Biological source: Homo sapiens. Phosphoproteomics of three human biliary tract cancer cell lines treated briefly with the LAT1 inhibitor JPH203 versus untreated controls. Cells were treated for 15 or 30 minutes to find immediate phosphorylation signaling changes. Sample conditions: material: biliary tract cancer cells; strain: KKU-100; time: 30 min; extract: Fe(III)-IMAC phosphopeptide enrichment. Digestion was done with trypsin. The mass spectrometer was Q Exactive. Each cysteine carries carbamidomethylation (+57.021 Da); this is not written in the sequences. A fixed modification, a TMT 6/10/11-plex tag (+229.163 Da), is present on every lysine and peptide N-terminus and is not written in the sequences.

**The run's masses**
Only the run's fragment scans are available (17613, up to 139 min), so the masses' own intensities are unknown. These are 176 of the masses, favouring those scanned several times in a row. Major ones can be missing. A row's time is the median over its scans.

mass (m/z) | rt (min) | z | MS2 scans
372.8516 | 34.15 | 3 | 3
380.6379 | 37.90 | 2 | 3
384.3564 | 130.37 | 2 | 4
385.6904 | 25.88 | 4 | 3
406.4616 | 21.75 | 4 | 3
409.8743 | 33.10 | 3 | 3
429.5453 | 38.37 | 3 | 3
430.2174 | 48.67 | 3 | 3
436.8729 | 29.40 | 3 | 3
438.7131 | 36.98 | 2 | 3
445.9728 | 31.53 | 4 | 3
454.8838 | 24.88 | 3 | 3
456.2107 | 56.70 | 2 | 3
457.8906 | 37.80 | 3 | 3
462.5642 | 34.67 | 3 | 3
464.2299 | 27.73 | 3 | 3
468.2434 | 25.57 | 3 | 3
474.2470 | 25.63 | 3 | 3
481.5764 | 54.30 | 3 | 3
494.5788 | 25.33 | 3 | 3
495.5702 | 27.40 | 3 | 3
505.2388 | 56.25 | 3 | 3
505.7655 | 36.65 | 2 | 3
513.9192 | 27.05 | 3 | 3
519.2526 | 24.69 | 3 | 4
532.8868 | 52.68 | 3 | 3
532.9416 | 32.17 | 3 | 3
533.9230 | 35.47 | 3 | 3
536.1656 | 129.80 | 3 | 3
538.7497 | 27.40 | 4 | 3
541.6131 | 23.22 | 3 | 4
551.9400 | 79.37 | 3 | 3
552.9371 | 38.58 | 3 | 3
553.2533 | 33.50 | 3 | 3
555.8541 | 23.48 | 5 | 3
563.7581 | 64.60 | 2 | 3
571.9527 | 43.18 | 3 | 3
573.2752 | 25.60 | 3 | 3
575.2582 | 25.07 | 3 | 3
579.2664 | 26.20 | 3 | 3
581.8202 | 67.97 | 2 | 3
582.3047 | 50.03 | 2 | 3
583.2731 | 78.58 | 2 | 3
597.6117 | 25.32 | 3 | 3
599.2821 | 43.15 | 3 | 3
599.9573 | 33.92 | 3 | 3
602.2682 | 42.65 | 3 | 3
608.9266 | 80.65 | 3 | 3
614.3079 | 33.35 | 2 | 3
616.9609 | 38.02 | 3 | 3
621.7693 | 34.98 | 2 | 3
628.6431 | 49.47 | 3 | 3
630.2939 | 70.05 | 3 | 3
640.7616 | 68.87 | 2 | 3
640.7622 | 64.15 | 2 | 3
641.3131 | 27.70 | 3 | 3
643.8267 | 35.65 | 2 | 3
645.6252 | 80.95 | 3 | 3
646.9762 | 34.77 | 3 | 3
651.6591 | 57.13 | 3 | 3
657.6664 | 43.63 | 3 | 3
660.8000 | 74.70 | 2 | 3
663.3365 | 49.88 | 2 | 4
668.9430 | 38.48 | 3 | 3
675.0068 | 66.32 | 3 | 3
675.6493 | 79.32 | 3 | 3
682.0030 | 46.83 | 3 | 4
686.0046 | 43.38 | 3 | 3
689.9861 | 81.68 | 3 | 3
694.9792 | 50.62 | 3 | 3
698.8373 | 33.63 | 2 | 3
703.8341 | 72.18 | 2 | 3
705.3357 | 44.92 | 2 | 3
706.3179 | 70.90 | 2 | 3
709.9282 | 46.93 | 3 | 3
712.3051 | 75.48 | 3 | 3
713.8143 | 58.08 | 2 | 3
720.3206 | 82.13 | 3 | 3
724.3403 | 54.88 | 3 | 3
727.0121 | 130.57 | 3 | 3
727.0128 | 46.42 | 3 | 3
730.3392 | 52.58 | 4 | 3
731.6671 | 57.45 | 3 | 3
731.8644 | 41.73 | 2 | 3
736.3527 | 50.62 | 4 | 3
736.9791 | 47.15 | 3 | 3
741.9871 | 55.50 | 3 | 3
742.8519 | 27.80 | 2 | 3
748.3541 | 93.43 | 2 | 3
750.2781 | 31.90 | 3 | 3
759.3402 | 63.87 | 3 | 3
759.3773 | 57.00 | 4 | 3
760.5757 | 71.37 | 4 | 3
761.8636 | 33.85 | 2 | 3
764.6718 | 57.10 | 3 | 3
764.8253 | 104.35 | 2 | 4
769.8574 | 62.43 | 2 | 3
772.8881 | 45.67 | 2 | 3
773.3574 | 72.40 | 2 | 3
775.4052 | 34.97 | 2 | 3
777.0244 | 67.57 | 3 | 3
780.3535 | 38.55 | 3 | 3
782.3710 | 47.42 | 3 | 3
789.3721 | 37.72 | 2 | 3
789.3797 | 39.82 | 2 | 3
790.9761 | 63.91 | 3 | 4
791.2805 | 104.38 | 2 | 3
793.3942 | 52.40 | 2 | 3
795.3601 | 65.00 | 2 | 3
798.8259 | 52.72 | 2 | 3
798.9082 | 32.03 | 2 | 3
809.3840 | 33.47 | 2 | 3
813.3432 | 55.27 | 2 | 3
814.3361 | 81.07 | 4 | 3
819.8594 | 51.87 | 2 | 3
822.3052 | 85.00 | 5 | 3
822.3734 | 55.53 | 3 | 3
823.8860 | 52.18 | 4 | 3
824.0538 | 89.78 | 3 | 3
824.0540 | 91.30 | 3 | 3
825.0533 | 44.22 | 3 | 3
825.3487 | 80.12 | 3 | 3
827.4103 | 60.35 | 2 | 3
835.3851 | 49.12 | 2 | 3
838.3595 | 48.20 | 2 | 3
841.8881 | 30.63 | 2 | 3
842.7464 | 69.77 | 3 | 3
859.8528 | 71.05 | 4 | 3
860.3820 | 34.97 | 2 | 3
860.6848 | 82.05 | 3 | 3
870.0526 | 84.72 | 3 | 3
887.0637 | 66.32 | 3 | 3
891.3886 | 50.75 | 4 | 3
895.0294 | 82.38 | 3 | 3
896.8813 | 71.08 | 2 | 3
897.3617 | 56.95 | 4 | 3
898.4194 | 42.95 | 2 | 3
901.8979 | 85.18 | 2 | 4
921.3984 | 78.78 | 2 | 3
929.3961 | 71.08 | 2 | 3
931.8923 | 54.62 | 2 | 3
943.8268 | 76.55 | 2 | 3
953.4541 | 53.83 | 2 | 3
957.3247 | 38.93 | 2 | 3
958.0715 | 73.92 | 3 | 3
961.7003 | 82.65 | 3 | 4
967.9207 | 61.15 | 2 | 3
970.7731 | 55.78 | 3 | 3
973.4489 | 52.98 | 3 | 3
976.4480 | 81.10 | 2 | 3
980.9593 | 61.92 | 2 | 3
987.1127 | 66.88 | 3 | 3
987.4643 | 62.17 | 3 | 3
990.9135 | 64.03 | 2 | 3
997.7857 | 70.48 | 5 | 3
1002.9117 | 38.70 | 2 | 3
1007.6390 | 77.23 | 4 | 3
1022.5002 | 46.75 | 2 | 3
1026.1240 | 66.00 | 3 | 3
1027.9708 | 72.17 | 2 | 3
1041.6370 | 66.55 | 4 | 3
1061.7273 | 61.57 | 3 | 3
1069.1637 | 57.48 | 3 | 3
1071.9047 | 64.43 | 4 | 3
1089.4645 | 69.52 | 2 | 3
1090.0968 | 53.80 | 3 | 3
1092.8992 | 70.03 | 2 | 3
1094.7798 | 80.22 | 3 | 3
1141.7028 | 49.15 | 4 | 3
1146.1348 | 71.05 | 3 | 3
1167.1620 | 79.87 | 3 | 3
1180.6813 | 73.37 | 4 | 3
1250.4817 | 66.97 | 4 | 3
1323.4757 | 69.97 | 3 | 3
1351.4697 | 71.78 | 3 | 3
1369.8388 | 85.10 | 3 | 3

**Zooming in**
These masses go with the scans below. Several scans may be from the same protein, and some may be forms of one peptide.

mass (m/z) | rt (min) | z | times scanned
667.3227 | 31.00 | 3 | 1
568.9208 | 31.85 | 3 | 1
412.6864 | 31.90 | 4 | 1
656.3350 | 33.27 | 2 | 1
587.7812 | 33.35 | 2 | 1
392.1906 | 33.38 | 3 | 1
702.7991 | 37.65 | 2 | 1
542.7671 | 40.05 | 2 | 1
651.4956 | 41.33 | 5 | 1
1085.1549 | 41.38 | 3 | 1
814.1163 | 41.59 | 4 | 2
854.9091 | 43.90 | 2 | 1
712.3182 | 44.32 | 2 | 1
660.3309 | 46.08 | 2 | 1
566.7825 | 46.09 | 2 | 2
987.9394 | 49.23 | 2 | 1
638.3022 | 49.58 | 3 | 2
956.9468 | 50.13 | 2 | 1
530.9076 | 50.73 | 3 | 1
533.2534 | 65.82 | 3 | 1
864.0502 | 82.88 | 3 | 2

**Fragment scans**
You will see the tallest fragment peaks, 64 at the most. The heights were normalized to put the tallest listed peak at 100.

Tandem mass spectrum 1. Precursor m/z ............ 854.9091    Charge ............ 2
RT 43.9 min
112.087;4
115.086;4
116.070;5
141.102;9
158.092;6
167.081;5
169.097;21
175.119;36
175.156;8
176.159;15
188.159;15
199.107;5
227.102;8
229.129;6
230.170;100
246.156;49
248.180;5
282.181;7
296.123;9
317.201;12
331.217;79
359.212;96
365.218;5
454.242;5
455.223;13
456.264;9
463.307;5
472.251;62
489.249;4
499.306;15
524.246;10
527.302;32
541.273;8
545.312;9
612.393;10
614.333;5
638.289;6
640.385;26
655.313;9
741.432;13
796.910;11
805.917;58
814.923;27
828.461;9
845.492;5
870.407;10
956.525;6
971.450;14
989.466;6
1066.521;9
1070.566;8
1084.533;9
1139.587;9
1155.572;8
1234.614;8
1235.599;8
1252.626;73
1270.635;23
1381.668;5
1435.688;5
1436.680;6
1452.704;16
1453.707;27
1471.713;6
Matched peaks: 175.119 [y1+ +R], 246.156 [y2+ +A], 472.251 [y4+ +PE], 359.212 [b1+ +E], 456.264 [b2+ +P], 527.302 [b3+ +A], 640.385 [b4+ +I], 741.432 [b5+ +T], 828.461 [b6+ +S], 956.525 [b7+ +Q], 1070.566 [b8+ +N], 158.092 [y1-NH3+], 229.129 [y2-NH3+], 454.242 [y4-H2O+], 455.223 [y4-NH3+], 541.273 [y5-H3PO4+], 655.313 [y6-H3PO4+], 870.407 [y8-H3PO4+], 971.450 [y9-H3PO4+], 1084.533 [y10-H3PO4+], 1155.572 [y11-H3PO4+], 1252.626 [y12-H3PO4+], 1139.587 [b9-H3PO4+], 331.217 [a1+], 499.306 [a3+], 612.393 [a4+], 805.917 [p-H3PO4++], 141.102 [int PA-CO], 169.097 [int PA], 199.107 [int PE-CO], 227.102 [int PE], 282.181 [int PAI], 112.087 [R-NH3 immonium], 230.170 [tag ion]
Peptide call: EPAITSQNS[Phospho]PEAR (secure, 99%)
Protein: Transcription elongation factor A protein 1 (TCEA1, P23193)

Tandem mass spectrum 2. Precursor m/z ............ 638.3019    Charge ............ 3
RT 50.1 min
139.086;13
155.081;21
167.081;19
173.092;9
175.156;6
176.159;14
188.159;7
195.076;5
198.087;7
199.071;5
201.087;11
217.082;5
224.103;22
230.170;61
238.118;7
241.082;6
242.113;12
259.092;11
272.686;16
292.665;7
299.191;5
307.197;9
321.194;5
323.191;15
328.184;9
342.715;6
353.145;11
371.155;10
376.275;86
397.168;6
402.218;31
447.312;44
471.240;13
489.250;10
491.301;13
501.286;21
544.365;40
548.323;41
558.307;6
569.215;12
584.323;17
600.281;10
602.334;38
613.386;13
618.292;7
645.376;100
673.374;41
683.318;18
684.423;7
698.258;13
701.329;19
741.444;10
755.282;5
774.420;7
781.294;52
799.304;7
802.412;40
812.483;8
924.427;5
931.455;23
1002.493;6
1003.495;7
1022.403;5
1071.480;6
Matched peaks: 376.275 [y1+ +K], 491.301 [y2+ +D], 548.323 [y3+ +G], 645.376 [y4+ +P], 323.191 [y4++], 397.168 [b1+ +S[Phospho]], 569.215 [b3+ +GD], 698.258 [b4+ +E], 799.304 [b5+ +T], 471.240 [b3-H3PO4+], 600.281 [b4-H3PO4+], 701.329 [b5-H3PO4+], 781.294 [b5-H2O+], 1022.403 [b8-H2O+], 1071.480 [b9-H3PO4+], 224.103 [int PGS-H2O], 242.113 [int PGS], 371.155 [int PGSE], 230.170 [tag ion]
Peptide call: S[Phospho]GDETPGSEVPGDK (secure, 99%)
Protein: Heterogeneous nuclear ribonucleoprotein U-like protein 2 (HNRNPUL2, Q1KMD3)

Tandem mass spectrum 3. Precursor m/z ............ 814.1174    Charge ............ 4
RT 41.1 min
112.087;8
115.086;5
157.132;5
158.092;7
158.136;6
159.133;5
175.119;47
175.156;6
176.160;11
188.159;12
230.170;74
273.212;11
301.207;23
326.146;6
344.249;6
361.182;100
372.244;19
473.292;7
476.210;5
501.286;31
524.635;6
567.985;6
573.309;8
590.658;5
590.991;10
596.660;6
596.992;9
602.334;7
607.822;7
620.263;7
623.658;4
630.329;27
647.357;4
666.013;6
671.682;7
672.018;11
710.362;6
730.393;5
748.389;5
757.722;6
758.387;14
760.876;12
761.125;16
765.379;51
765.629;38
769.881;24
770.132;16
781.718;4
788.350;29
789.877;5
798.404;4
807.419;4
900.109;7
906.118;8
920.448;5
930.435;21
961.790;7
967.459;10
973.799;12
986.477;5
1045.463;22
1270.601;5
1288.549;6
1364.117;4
Matched peaks: 175.119 [y1+ +R], 361.182 [y3+ +GE], 476.210 [y4+ +D], 620.263 [y6+ +GS], 788.350 [y8+ +PA], 573.309 [y9++ +K], 301.207 [b1+ +A], 372.244 [b2+ +A], 501.286 [b3+ +E], 630.329 [b4+ +E], 758.387 [b5+ +Q], 930.435 [b7+ +GD], 1045.463 [b8+ +D], 1288.549 [b10+ +QD], 158.092 [y1-NH3+], 607.822 [y10-H3PO4++], 273.212 [a1+], 344.249 [a2+], 473.292 [a3+], 602.334 [a4+], 730.393 [a5+], 112.087 [R-NH3 immonium], 230.170 [tag ion]
Peptide call: AAEEQGDDQDS[Phospho]EKS[Phospho]KPAGSDGER (secure, 99%)
Protein: Heterogeneous nuclear ribonucleoprotein U-like protein 2 (HNRNPUL2, Q1KMD3)

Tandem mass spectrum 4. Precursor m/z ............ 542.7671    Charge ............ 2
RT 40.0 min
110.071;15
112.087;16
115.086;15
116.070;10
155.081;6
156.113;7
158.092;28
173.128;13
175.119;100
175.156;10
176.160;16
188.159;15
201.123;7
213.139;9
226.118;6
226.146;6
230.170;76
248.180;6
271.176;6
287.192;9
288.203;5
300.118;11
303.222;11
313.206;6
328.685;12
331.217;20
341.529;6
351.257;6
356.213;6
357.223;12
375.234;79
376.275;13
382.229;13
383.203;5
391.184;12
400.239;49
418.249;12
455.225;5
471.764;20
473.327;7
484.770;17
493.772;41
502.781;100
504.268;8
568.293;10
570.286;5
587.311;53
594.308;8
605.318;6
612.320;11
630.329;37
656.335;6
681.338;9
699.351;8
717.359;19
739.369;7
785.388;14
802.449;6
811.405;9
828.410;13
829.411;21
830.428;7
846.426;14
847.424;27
Matched peaks: 175.119 [y1+ +R], 288.203 [y2+ +L], 375.234 [y3+ +S], 587.311 [y5+ +PD], 331.217 [b1+ +T], 158.092 [y1-NH3+], 271.176 [y2-NH3+], 357.223 [y3-H2O+], 570.286 [y5-NH3+], 656.335 [y6-H3PO4+], 400.239 [b2-H3PO4+], 612.320 [b4-H3PO4+], 699.351 [b5-H3PO4+], 303.222 [a1+], 493.772 [p-H3PO4++], 300.118 [int PDS], 112.087 [R-NH3 immonium], 230.170 [tag ion]
Peptide call: TS[Phospho]PDSLR (secure, 99%)
Protein: Serine/arginine-rich splicing factor 8 (SRSF8, Q9BRL6) (or a close relative)

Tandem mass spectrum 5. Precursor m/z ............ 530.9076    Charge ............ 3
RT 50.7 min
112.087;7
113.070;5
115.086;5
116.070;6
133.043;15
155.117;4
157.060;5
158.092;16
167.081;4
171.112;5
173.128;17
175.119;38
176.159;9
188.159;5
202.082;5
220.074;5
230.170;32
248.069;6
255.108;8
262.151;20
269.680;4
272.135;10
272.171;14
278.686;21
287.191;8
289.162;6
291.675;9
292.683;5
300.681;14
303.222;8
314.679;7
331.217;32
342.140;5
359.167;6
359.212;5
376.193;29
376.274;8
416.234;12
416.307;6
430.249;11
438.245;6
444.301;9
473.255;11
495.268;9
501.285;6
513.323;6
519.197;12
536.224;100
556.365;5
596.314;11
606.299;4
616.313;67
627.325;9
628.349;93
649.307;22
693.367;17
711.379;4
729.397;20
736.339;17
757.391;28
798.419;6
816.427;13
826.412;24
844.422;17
Matched peaks: 175.119 [y1+ +R], 289.162 [y2+ +N], 376.193 [y3+ +S], 536.224 [y4+ +C], 649.307 [y5+ +I], 736.339 [y6+ +S], 331.217 [b1+ +T], 444.301 [b2+ +L], 158.092 [y1-NH3+], 272.135 [y2-NH3+], 359.167 [y3-NH3+], 519.197 [y4-NH3+], 513.323 [b3-H3PO4+], 628.349 [b4-H3PO4+], 757.391 [b5-H3PO4+], 844.422 [b6-H3PO4+], 303.222 [a1+], 416.307 [a2+], 202.082 [int SN], 220.074 [int CS-CO], 248.069 [int CS], 112.087 [R-NH3 immonium], 133.043 [C(cam) immonium], 230.170 [tag ion]
Peptide call: TLS[Phospho]DESICSNR (secure, 99%)
Protein: Signal-induced proliferation-associated 1-like protein 2 (SIPA1L2, Q9P2F8)

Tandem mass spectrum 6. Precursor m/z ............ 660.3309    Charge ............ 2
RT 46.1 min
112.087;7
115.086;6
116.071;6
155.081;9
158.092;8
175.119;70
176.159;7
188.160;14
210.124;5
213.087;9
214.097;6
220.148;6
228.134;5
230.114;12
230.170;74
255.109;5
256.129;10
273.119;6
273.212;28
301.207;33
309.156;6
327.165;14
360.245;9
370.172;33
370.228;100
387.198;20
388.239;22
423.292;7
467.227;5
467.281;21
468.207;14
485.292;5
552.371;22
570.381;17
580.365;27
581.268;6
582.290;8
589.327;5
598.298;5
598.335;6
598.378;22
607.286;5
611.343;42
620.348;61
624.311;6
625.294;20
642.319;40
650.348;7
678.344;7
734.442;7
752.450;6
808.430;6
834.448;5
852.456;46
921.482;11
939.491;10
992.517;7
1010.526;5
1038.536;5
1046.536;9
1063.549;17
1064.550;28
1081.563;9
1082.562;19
Matched peaks: 175.119 [y1+ +R], 387.198 [y3+ +PD], 642.319 [y6+ +PGT], 852.456 [y8+ +PI], 301.207 [b1+ +A], 468.207 [b2+ +S[Phospho]], 678.344 [b4+ +PI], 158.092 [y1-NH3+], 273.119 [y2-NH3+], 370.172 [y3-NH3+], 624.311 [y6-H2O+], 625.294 [y6-NH3+], 834.448 [y8-H2O+], 921.482 [y9-H3PO4+], 370.228 [b2-H3PO4+], 467.281 [b3-H3PO4+], 580.365 [b4-H3PO4+], 734.442 [b6-H3PO4+], 273.212 [a1+], 650.348 [a4+], 611.343 [p-H3PO4++], 155.081 [int PG], 213.087 [int PD], 256.129 [int PGT], 112.087 [R-NH3 immonium], 230.170 [tag ion]
Peptide call: AS[Phospho]PIPGTPDR (secure, 99%)
Protein: Signal-induced proliferation-associated 1-like protein 2 (SIPA1L2, Q9P2F8)

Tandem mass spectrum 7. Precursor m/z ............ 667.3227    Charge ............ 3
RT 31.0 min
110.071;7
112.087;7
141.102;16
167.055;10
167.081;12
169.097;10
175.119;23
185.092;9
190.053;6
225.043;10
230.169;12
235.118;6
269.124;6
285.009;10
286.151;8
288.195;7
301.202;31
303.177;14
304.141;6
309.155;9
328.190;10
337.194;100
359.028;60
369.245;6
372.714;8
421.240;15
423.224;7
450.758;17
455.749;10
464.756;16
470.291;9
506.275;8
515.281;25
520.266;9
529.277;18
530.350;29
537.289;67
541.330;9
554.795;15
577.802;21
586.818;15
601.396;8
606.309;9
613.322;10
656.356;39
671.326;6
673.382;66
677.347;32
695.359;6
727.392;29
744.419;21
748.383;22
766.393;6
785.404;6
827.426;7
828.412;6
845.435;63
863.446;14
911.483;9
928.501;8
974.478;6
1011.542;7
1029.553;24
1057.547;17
Matched peaks: 175.119 [y1+ +R], 303.177 [y2+ +Q], 537.289 [y4+ +PH], 673.382 [b4+], 337.194 [b4++], 744.419 [b5+ +A], 372.714 [b5++], 421.240 [b6++ +P], 928.501 [b7+ +S], 464.756 [b7++], 1057.547 [b8+ +E], 529.277 [b8++], 577.802 [b9++ +P], 613.322 [b10++ +A], 286.151 [y2-NH3+], 520.266 [y4-NH3+], 606.309 [y5-H3PO4+], 677.347 [y6-H3PO4+], 748.383 [y7-H3PO4+], 845.435 [y8-H3PO4+], 423.224 [y8-H3PO4++], 974.478 [y9-H3PO4+], 470.291 [b2-NH3+], 541.330 [b3-NH3+], 656.356 [b4-NH3+], 328.190 [b4-H2O++], 727.392 [b5-NH3+], 911.483 [b7-NH3+], 455.749 [b7-H2O++], 1029.553 [a8+], 141.102 [int AP-CO], 167.081 [int PS-H2O], 169.097 [int AP], 185.092 [int PS], 235.118 [int PH], 110.071 [H immonium], 112.087 [R-NH3 immonium], 230.169 [tag ion]
Peptide call: RTADAPSEPAAS[Phospho]PHQR (secure, 99%)
Protein: Protein FAM171A1 (FAM171A1, Q5VUB5)

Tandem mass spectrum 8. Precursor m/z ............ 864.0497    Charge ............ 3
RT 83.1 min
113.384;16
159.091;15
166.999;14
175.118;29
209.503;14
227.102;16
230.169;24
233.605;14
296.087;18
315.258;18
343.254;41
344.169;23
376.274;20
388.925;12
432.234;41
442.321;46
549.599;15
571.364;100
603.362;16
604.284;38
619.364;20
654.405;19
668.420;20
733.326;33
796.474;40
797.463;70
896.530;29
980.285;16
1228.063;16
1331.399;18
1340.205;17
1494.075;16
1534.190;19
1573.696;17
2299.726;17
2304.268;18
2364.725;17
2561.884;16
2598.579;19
Matched peaks: no ion series assigned
Peptide call: not identified

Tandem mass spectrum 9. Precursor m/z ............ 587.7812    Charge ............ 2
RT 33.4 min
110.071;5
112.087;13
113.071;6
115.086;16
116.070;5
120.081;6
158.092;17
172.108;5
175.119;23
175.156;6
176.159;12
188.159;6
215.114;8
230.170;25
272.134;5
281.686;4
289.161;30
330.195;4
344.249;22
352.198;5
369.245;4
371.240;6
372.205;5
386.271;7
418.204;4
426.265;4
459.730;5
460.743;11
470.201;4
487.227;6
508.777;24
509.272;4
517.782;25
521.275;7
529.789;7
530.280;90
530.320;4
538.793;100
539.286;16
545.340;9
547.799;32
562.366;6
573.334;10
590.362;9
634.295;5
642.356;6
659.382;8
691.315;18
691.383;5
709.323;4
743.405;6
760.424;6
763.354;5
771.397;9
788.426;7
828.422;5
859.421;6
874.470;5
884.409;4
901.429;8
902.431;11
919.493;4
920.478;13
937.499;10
Matched peaks: 175.119 [y1+ +R], 289.161 [y3+ +GG], 418.204 [y4+ +E], 386.271 [b1+ +R], 590.362 [b3+ +GF], 158.092 [y1-NH3+], 215.114 [y2-NH3+], 272.134 [y3-NH3+], 487.227 [y5-H3PO4+], 634.295 [y6-H3PO4+], 691.315 [y7-H3PO4+], 426.265 [b2-NH3+], 573.334 [b3-NH3+], 659.382 [b4-H3PO4+], 330.195 [b4-H3PO4++], 788.426 [b5-H3PO4+], 562.366 [a3+], 538.793 [p-H3PO4++], 112.087 [R-NH3 immonium], 120.081 [F immonium], 230.170 [tag ion]
Peptide call: RGFS[Phospho]EGGR (secure, 99%)
Protein: Sarcoplasmic/endoplasmic reticulum calcium ATPase regulator ARLN (ARLN, Q8WVX3)

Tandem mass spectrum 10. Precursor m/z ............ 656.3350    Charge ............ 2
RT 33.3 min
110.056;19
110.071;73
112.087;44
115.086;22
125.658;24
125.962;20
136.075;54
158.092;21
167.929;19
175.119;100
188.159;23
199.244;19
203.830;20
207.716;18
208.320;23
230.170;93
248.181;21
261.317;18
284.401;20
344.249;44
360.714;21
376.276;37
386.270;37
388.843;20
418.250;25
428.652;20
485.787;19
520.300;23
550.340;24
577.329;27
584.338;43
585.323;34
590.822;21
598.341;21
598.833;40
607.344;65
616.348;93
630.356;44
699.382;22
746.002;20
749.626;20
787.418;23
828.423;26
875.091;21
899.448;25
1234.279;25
Matched peaks: no ion series assigned
Peptide call: none found

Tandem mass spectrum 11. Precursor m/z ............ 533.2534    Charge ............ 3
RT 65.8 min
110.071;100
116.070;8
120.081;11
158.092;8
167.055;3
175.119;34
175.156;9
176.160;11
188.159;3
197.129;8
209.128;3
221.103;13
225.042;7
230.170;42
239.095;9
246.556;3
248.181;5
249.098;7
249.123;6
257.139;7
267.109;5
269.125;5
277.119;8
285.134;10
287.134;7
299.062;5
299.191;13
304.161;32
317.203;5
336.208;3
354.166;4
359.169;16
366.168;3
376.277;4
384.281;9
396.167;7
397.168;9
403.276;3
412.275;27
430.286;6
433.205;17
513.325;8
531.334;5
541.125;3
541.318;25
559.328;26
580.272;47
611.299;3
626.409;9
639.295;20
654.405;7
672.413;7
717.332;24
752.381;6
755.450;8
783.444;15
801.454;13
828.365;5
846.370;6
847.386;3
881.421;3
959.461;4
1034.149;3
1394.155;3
Matched peaks: 175.119 [y1+ +R], 304.161 [y2+ +E], 433.205 [y3+ +E], 580.272 [y4+ +F], 717.332 [y5+ +H], 359.169 [y5++], 846.370 [y6+ +E], 959.461 [y7+ +L], 397.168 [b1+ +S[Phospho]], 639.295 [b3+ +IE], 752.381 [b4+ +L], 881.421 [b5+ +E], 158.092 [y1-NH3+], 287.134 [y2-NH3+], 828.365 [y6-H2O+], 412.275 [b2-H3PO4+], 541.318 [b3-H3PO4+], 654.405 [b4-H3PO4+], 783.444 [b5-H3PO4+], 611.299 [a3+], 249.098 [int EH-H2O], 249.123 [int FE-CO], 257.139 [int HF-CO], 267.109 [int EH], 277.119 [int FE], 285.134 [int HF], 110.071 [H immonium], 120.081 [F immonium], 230.170 [tag ion]
Peptide call: S[Phospho]IELEHFEER (secure, 99%)
Protein: Serine/threonine-protein kinase DCLK2 (DCLK2, Q8N568)

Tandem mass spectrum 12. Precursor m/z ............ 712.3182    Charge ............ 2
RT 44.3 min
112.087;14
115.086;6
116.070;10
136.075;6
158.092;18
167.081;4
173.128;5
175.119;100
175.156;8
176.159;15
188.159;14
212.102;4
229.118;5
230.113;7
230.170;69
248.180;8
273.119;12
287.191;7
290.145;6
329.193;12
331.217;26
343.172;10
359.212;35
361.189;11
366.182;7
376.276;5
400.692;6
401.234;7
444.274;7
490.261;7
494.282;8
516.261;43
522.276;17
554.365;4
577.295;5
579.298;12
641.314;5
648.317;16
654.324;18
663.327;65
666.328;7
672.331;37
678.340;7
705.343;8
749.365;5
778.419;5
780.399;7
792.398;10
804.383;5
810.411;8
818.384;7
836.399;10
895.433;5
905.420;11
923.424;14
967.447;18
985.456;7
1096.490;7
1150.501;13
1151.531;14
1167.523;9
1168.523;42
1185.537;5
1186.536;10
Matched peaks: 175.119 [y1+ +R], 290.145 [y2+ +D], 490.261 [y4+ +SI], 577.295 [y5+ +S], 678.340 [y6+ +T], 359.212 [b1+ +E], 522.276 [b2+ +Y], 579.298 [b3+ +G], 158.092 [y1-NH3+], 273.119 [y2-NH3+], 804.383 [y8-H3PO4+], 967.447 [y9-H3PO4+], 648.317 [b4-H3PO4+], 749.365 [b5-H3PO4+], 836.399 [b6-H3PO4+], 923.424 [b7-H3PO4+], 1151.531 [b9-H3PO4+], 331.217 [a1+], 494.282 [a2+], 663.327 [p-H3PO4++], 229.118 [int ID], 112.087 [R-NH3 immonium], 136.075 [Y immonium], 230.170 [tag ion]
Peptide call: EYGS[Phospho]TSSIDR (uncertain, 60%) or EYGST[Phospho]SSIDR (outside chance, 30%) or EYGSTS[Phospho]SIDR (outside chance, 5%)
These differ only in where the modification sits.
Protein: Signal-induced proliferation-associated 1-like protein 2 (SIPA1L2, Q9P2F8)

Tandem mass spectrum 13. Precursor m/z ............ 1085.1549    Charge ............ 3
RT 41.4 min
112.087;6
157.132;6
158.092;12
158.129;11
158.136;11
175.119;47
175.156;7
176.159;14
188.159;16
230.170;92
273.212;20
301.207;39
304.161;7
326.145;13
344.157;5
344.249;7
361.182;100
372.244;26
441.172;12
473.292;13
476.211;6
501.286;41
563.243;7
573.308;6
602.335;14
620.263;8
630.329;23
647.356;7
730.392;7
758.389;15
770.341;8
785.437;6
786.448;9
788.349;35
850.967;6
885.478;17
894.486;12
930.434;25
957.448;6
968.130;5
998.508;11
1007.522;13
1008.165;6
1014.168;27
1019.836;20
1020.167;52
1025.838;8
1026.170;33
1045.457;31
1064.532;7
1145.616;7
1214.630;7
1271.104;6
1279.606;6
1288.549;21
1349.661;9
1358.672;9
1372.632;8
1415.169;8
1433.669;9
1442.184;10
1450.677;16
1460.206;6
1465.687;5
The same neutral mass as scan 3, in a different charge state and at about the same time. Recurring here: scan 3's b8+, b10+, y1+, y3+, y4+, y6+, y8+ and y9++.
Matched peaks: 175.119 [y1+ +R], 304.161 [y2+ +E], 361.182 [y3+ +G], 476.211 [y4+ +D], 563.243 [y5+ +S], 620.263 [y6+ +G], 788.349 [y8+ +PA], 1145.616 [y9+ +K], 573.308 [y9++], 301.207 [b1+ +A], 372.244 [b2+ +A], 501.286 [b3+ +E], 630.329 [b4+ +E], 758.389 [b5+ +Q], 930.434 [b7+ +GD], 1045.457 [b8+ +D], 1288.549 [b10+ +QD], 158.092 [y1-NH3+], 344.157 [y3-NH3+], 770.341 [y8-H2O+], 1214.630 [y10-H3PO4+], 786.448 [y11-H3PO4++], 850.967 [y12-H3PO4++], 273.212 [a1+], 344.249 [a2+], 473.292 [a3+], 602.335 [a4+], 730.392 [a5+], 112.087 [R-NH3 immonium], 230.170 [tag ion]
Peptide call: AAEEQGDDQDS[Phospho]EKS[Phospho]KPAGSDGER (secure, 99%)
Protein: Heterogeneous nuclear ribonucleoprotein U-like protein 2 (HNRNPUL2, Q1KMD3)

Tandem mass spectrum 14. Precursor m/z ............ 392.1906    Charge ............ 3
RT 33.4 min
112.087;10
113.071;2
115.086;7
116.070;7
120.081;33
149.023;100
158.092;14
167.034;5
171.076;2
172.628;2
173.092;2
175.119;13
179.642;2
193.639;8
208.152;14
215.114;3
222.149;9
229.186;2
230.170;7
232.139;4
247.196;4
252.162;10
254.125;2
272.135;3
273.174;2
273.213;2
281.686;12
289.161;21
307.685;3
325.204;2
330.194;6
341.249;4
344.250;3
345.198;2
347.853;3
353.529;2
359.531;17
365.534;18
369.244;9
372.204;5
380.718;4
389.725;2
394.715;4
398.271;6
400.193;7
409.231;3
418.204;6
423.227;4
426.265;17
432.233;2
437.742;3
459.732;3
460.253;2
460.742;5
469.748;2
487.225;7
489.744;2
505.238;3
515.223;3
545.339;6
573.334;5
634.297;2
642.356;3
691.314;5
The same neutral mass as scan 9, at another charge and at about the same time. The peaks in common include scan 9's y1+, y3+ and y4+.
Matched peaks: 175.119 [y1+ +R], 232.139 [y2+ +G], 289.161 [y3+ +G], 418.204 [y4+ +E], 193.639 [b1++ +R], 222.149 [b2++ +G], 158.092 [y1-NH3+], 215.114 [y2-NH3+], 272.135 [y3-NH3+], 400.193 [y4-H2O+], 487.225 [y5-H3PO4+], 634.297 [y6-H3PO4+], 691.314 [y7-H3PO4+], 426.265 [b2-NH3+], 573.334 [b3-NH3+], 330.194 [b4-H3PO4++], 394.715 [b5-H3PO4++], 423.227 [b6-H3PO4++], 359.531 [p-H3PO4+++], 112.087 [R-NH3 immonium], 120.081 [F immonium], 230.170 [tag ion]
Peptide call: RGFS[Phospho]EGGR (secure, 99%)
Protein: Sarcoplasmic/endoplasmic reticulum calcium ATPase regulator ARLN (ARLN, Q8WVX3)

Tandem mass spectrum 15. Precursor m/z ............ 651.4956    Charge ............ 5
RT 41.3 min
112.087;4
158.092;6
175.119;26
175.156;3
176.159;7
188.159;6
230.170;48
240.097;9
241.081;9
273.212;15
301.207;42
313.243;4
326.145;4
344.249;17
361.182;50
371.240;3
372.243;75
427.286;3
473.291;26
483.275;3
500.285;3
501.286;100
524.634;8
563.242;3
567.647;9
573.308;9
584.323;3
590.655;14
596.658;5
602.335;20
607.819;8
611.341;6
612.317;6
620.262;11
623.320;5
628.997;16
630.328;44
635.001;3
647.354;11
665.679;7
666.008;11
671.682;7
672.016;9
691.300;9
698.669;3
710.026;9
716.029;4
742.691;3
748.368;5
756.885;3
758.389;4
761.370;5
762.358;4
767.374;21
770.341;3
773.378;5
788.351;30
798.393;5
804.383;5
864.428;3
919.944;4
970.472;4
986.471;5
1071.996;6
Same neutral mass as scan 3, at another charge and at about the same time. Shared peaks include scan 3's b3+, b4+, b5+, y1+, y3+, y6+, y8+ and y9++.
Matched peaks: 175.119 [y1+ +R], 361.182 [y3+ +GE], 563.242 [y5+ +SD], 620.262 [y6+ +G], 691.300 [y7+ +A], 788.351 [y8+ +P], 573.308 [y9++ +K], 301.207 [b1+ +A], 372.243 [b2+ +A], 501.286 [b3+ +E], 630.328 [b4+ +E], 758.389 [b5+ +Q], 158.092 [y1-NH3+], 770.341 [y8-H2O+], 607.819 [y10-H3PO4++], 483.275 [b3-H2O+], 612.317 [b4-H2O+], 273.212 [a1+], 344.249 [a2+], 473.291 [a3+], 602.335 [a4+], 112.087 [R-NH3 immonium], 230.170 [tag ion]
Peptide call: AAEEQGDDQDS[Phospho]EKS[Phospho]KPAGSDGER (secure, 99%)
Protein: Heterogeneous nuclear ribonucleoprotein U-like protein 2 (HNRNPUL2, Q1KMD3)

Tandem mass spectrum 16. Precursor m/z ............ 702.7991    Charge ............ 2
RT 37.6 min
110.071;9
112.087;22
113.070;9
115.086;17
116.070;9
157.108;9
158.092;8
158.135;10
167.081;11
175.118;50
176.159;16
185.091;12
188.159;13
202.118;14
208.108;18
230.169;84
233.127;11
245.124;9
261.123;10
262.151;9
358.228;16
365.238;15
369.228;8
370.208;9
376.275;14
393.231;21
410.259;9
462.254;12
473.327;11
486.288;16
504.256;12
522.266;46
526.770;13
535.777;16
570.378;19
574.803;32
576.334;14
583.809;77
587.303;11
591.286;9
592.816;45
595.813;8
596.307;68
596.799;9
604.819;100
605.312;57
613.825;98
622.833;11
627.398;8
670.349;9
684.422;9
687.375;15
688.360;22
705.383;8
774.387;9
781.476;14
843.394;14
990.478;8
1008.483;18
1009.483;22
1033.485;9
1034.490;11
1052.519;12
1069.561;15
Matched peaks: 175.118 [y1+ +R], 262.151 [y2+ +S], 522.266 [y4+ +PY], 393.231 [b1+ +Y], 157.108 [y1-H2O+], 158.092 [y1-NH3+], 245.124 [y2-NH3+], 504.256 [y4-H2O+], 591.286 [y5-H3PO4+], 462.254 [b2-H3PO4+], 365.238 [a1+], 112.087 [R-NH3 immonium], 230.169 [tag ion]
Peptide call: YS[Phospho]RS[Phospho]PYSR (probable, 90%)
Protein: Serine/arginine-rich splicing factor 8 (SRSF8, Q9BRL6)

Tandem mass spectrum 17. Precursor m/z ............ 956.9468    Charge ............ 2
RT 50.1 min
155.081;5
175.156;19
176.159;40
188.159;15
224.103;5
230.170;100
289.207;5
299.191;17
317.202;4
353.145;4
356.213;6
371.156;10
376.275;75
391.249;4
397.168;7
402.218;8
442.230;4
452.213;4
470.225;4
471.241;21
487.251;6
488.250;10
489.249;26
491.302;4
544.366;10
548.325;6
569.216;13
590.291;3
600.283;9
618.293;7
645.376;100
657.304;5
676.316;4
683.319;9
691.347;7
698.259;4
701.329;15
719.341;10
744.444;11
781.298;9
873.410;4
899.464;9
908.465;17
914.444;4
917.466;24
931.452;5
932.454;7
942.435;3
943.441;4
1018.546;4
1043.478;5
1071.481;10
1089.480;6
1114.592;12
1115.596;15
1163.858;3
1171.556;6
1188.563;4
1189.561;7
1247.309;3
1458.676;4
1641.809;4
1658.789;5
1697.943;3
The same neutral mass as scan 2, at another charge and at about the same time. Recurring here: that scan's b1+, b3+, b4+, y1+, y2+, y3+ and y4+.
Matched peaks: 376.275 [y1+ +K], 491.302 [y2+ +D], 548.325 [y3+ +G], 645.376 [y4+ +P], 744.444 [y5+ +V], 1114.592 [y9+], 397.168 [b1+ +S[Phospho]], 569.216 [b3+ +GD], 698.259 [b4+ +E], 356.213 [b2-H3PO4+], 471.241 [b3-H3PO4+], 600.283 [b4-H3PO4+], 701.329 [b5-H3PO4+], 781.298 [b5-H2O+], 942.435 [b8-H3PO4+], 1071.481 [b9-H3PO4+], 371.156 [int PGSE], 470.225 [int PGSEV], 230.170 [tag ion], 943.441 [b8-H3PO4+ 13C], 1115.596 [y9+ 13C]
Peptide call: S[Phospho]GDETPGSEVPGDK (secure, 99%)
Protein: Heterogeneous nuclear ribonucleoprotein U-like protein 2 (HNRNPUL2, Q1KMD3)

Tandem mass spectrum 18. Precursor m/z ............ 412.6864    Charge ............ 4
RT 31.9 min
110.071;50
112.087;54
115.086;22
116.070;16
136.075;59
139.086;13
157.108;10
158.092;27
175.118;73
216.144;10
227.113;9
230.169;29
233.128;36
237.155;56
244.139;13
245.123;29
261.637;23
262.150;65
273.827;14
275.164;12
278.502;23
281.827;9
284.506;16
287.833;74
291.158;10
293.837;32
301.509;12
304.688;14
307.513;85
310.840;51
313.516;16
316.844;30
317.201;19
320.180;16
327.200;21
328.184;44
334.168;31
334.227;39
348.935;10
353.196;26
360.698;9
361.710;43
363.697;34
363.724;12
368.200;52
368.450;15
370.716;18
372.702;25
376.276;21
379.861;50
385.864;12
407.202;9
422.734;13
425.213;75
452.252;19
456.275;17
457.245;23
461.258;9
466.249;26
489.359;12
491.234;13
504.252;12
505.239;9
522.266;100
Compared with scan 16, the neutral mass is about 243.13 Da heavier. The peaks in common include that scan's y1+, y2+ and y4+.
Matched peaks: 175.118 [y1+ +R], 262.150 [y2+ +S], 425.213 [y3+ +Y], 522.266 [y4+ +P], 261.637 [y4++], 317.201 [b1+ +S], 237.155 [b2++ +R], 157.108 [y1-H2O+], 158.092 [y1-NH3+], 244.139 [y2-H2O+], 245.123 [y2-NH3+], 407.202 [y3-H2O+], 504.252 [y4-H2O+], 505.239 [y4-NH3+], 456.275 [b2-NH3+], 353.196 [b4-H3PO4++], 112.087 [R-NH3 immonium], 136.075 [Y immonium], 230.169 [tag ion]
Peptide call: SRYS[Phospho]RS[Phospho]PYSR (favoured, 70%) or SRY[Phospho]SRS[Phospho]PYSR (outside chance, 25%)
These differ only in where the modification sits.
Protein: Serine/arginine-rich splicing factor 8 (SRSF8, Q9BRL6)

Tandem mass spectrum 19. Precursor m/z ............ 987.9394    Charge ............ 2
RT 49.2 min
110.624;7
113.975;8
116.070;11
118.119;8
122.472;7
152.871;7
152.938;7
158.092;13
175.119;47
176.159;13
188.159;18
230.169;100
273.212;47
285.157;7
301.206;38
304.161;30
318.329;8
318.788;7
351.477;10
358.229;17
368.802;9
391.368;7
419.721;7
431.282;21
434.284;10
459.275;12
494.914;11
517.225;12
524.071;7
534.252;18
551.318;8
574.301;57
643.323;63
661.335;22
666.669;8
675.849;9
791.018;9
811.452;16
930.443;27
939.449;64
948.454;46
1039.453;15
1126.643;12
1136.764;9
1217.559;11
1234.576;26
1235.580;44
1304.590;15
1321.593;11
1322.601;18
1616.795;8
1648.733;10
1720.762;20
Matched peaks: 175.119 [y1+ +R], 304.161 [y2+ +E], 534.252 [y4+ +TE], 1234.576 [y11+], 301.206 [b1+ +A], 358.229 [b2+ +G], 459.275 [b3+ +T], 574.301 [b4+ +D], 158.092 [y1-NH3+], 517.225 [y4-NH3+], 643.323 [b5-H3PO4+], 273.212 [a1+], 431.282 [a3+], 230.169 [tag ion]
Peptide call: AGTDS[Phospho]PVSCASVTEER (favoured, 75%) or AGTDSPVS[Phospho]CASVTEER (outside chance, 15%) or AGTDSPVSCAS[Phospho]VTEER (outside chance, 5%)
These differ only in where the modification sits.
Protein: Cell division cycle-associated protein 2 (CDCA2, Q69YH5)

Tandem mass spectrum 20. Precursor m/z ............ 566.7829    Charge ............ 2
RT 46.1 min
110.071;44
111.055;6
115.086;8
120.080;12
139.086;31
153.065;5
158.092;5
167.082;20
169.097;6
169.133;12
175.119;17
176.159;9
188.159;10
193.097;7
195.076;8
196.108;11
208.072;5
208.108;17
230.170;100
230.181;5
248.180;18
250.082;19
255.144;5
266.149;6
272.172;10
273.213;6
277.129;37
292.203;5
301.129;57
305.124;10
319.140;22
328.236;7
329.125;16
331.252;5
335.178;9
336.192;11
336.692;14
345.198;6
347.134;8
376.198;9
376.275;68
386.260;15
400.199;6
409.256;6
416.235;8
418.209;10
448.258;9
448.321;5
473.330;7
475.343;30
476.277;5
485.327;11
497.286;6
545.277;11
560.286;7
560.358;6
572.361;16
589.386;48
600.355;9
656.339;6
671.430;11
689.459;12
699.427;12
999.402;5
Matched peaks: no ion series assigned
Peptide call: no peptide assigned

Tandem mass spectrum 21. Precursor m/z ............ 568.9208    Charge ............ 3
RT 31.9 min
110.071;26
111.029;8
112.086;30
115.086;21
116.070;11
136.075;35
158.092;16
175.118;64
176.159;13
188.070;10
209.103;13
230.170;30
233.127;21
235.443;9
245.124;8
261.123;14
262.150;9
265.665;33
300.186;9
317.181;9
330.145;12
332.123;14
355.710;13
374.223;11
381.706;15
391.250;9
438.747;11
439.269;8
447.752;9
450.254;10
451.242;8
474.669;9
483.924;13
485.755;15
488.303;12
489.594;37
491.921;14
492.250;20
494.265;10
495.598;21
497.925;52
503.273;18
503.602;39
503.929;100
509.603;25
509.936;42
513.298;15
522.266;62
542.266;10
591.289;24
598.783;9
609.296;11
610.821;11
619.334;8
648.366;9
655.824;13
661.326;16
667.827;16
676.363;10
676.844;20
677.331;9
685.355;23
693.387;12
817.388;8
Against scan 16, this peptide measures about 300.16 Da heavier. Shared peaks include scan 16's y1+, y2+ and y4+. Moved by the same mass: that scan's b1+ to 693.387 (b4+ here).
Matched peaks: 175.118 [y1+ +R], 262.150 [y2+ +S], 522.266 [y4+ +PY], 374.223 [b2+ +GS], 265.665 [b3++ +R], 693.387 [b4+ +Y], 158.092 [y1-NH3+], 245.124 [y2-NH3+], 591.289 [y5-H3PO4+], 513.298 [b3-NH3+], 676.363 [b4-NH3+], 381.706 [b5-H3PO4++], 112.086 [R-NH3 immonium], 136.075 [Y immonium], 230.170 [tag ion]
Peptide call: GSRYS[Phospho]RS[Phospho]PYSR (probable, 95%)
Protein: Serine/arginine-rich splicing factor 8 (SRSF8, Q9BRL6)

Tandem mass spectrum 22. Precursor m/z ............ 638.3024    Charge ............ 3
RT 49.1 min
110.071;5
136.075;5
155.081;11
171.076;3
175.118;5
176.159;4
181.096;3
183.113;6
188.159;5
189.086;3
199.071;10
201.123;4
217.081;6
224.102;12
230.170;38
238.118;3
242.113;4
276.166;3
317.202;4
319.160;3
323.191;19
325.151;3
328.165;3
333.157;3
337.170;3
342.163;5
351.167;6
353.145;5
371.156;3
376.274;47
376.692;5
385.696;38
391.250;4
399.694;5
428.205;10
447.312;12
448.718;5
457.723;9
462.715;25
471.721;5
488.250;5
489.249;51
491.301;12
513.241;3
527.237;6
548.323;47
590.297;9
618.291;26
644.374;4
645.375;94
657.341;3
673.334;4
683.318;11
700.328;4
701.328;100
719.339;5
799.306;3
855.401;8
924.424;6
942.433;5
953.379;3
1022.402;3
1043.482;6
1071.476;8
The same precursor as scan 2. A modification may sit on another residue here, which would move the fragments between the two sites. Shared peaks include that scan's b5+, y1+, y2+, y3+, y4+ and y4++.
Matched peaks: 376.274 [y1+ +K], 491.301 [y2+ +D], 548.323 [y3+ +G], 645.375 [y4+ +P], 323.191 [y4++], 317.202 [b1+ +S], 489.249 [b3+ +GD], 618.291 [b4+ +E], 799.306 [b5+ +T[Phospho]], 953.379 [b7+ +PG], 701.328 [b5-H3PO4+], 855.401 [b7-H3PO4+], 942.433 [b8-H3PO4+], 1022.402 [b8-H2O+], 1071.476 [b9-H3PO4+], 590.297 [a4+], 155.081 [int PG], 189.086 [int SE-CO], 199.071 [int SE-H2O], 217.081 [int SE], 224.102 [int PGS-H2O], 242.113 [int PGS], 371.156 [int PGSE], 230.170 [tag ion]
Peptide call: SGDET[Phospho]PGSEVPGDK (secure, 99%)
Protein: Heterogeneous nuclear ribonucleoprotein U-like protein 2 (HNRNPUL2, Q1KMD3)

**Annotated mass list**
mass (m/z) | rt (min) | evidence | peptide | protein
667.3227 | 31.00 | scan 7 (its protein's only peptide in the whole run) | RTADAPSEPAAS[Phospho]PHQR | FAM171A1 (rests on one peptide)
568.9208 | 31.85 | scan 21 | GSRYS[Phospho]RS[Phospho]PYSR | SRSF8
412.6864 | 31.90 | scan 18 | SRYS[Phospho]RS[Phospho]PYSR (site uncertain) | SRSF8
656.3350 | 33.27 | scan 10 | not assigned | -
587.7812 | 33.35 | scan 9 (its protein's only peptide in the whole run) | RGFS[Phospho]EGGR | ARLN (rests on one peptide)
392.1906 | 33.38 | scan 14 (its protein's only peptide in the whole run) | RGFS[Phospho]EGGR | ARLN (rests on one peptide)
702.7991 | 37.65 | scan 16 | YS[Phospho]RS[Phospho]PYSR | SRSF8
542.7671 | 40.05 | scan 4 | TS[Phospho]PDSLR | SRSF8 (or a close relative)
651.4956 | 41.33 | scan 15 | AAEEQGDDQDS[Phospho]EKS[Phospho]KPAGSDGER | HNRNPUL2
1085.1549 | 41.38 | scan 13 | AAEEQGDDQDS[Phospho]EKS[Phospho]KPAGSDGER | HNRNPUL2
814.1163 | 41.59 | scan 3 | AAEEQGDDQDS[Phospho]EKS[Phospho]KPAGSDGER | HNRNPUL2
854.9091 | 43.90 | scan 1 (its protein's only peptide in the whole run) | EPAITSQNS[Phospho]PEAR | TCEA1 (rests on one peptide)
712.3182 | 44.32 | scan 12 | EYGS[Phospho]TSSIDR (site uncertain) | SIPA1L2
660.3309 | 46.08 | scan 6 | AS[Phospho]PIPGTPDR | SIPA1L2
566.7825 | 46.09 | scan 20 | not assigned | -
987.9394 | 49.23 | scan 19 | AGTDS[Phospho]PVSCASVTEER (site uncertain) | CDCA2
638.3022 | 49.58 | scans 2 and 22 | SGDET[Phospho]PGSEVPGDK | HNRNPUL2
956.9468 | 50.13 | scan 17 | S[Phospho]GDETPGSEVPGDK | HNRNPUL2
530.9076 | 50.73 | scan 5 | TLS[Phospho]DESICSNR | SIPA1L2
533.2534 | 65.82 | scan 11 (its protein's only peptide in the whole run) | S[Phospho]IELEHFEER | DCLK2 (rests on one peptide)
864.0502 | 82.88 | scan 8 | not assigned | -

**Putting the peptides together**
- Scans 2, 3, 13, 15, 17 and 22: 2 peptides of Heterogeneous nuclear ribonucleoprotein U-like protein 2 (HNRNPUL2, Q1KMD3). These scans cover residues 161-197 of its 747 residues.
- Scans 4, 16, 18 and 21: 4 peptides of Serine/arginine-rich splicing factor 8 (SRSF8, Q9BRL6). These scans cover residues 25-31 and 152-162 of its 282 residues. 1 of the peptides could also come from a close relative.
- Scans 5, 6 and 12: 3 peptides of Signal-induced proliferation-associated 1-like protein 2 (SIPA1L2, Q9P2F8). These scans cover residues 191-200, 1080-1089 and 1486-1496 of its 1722 residues.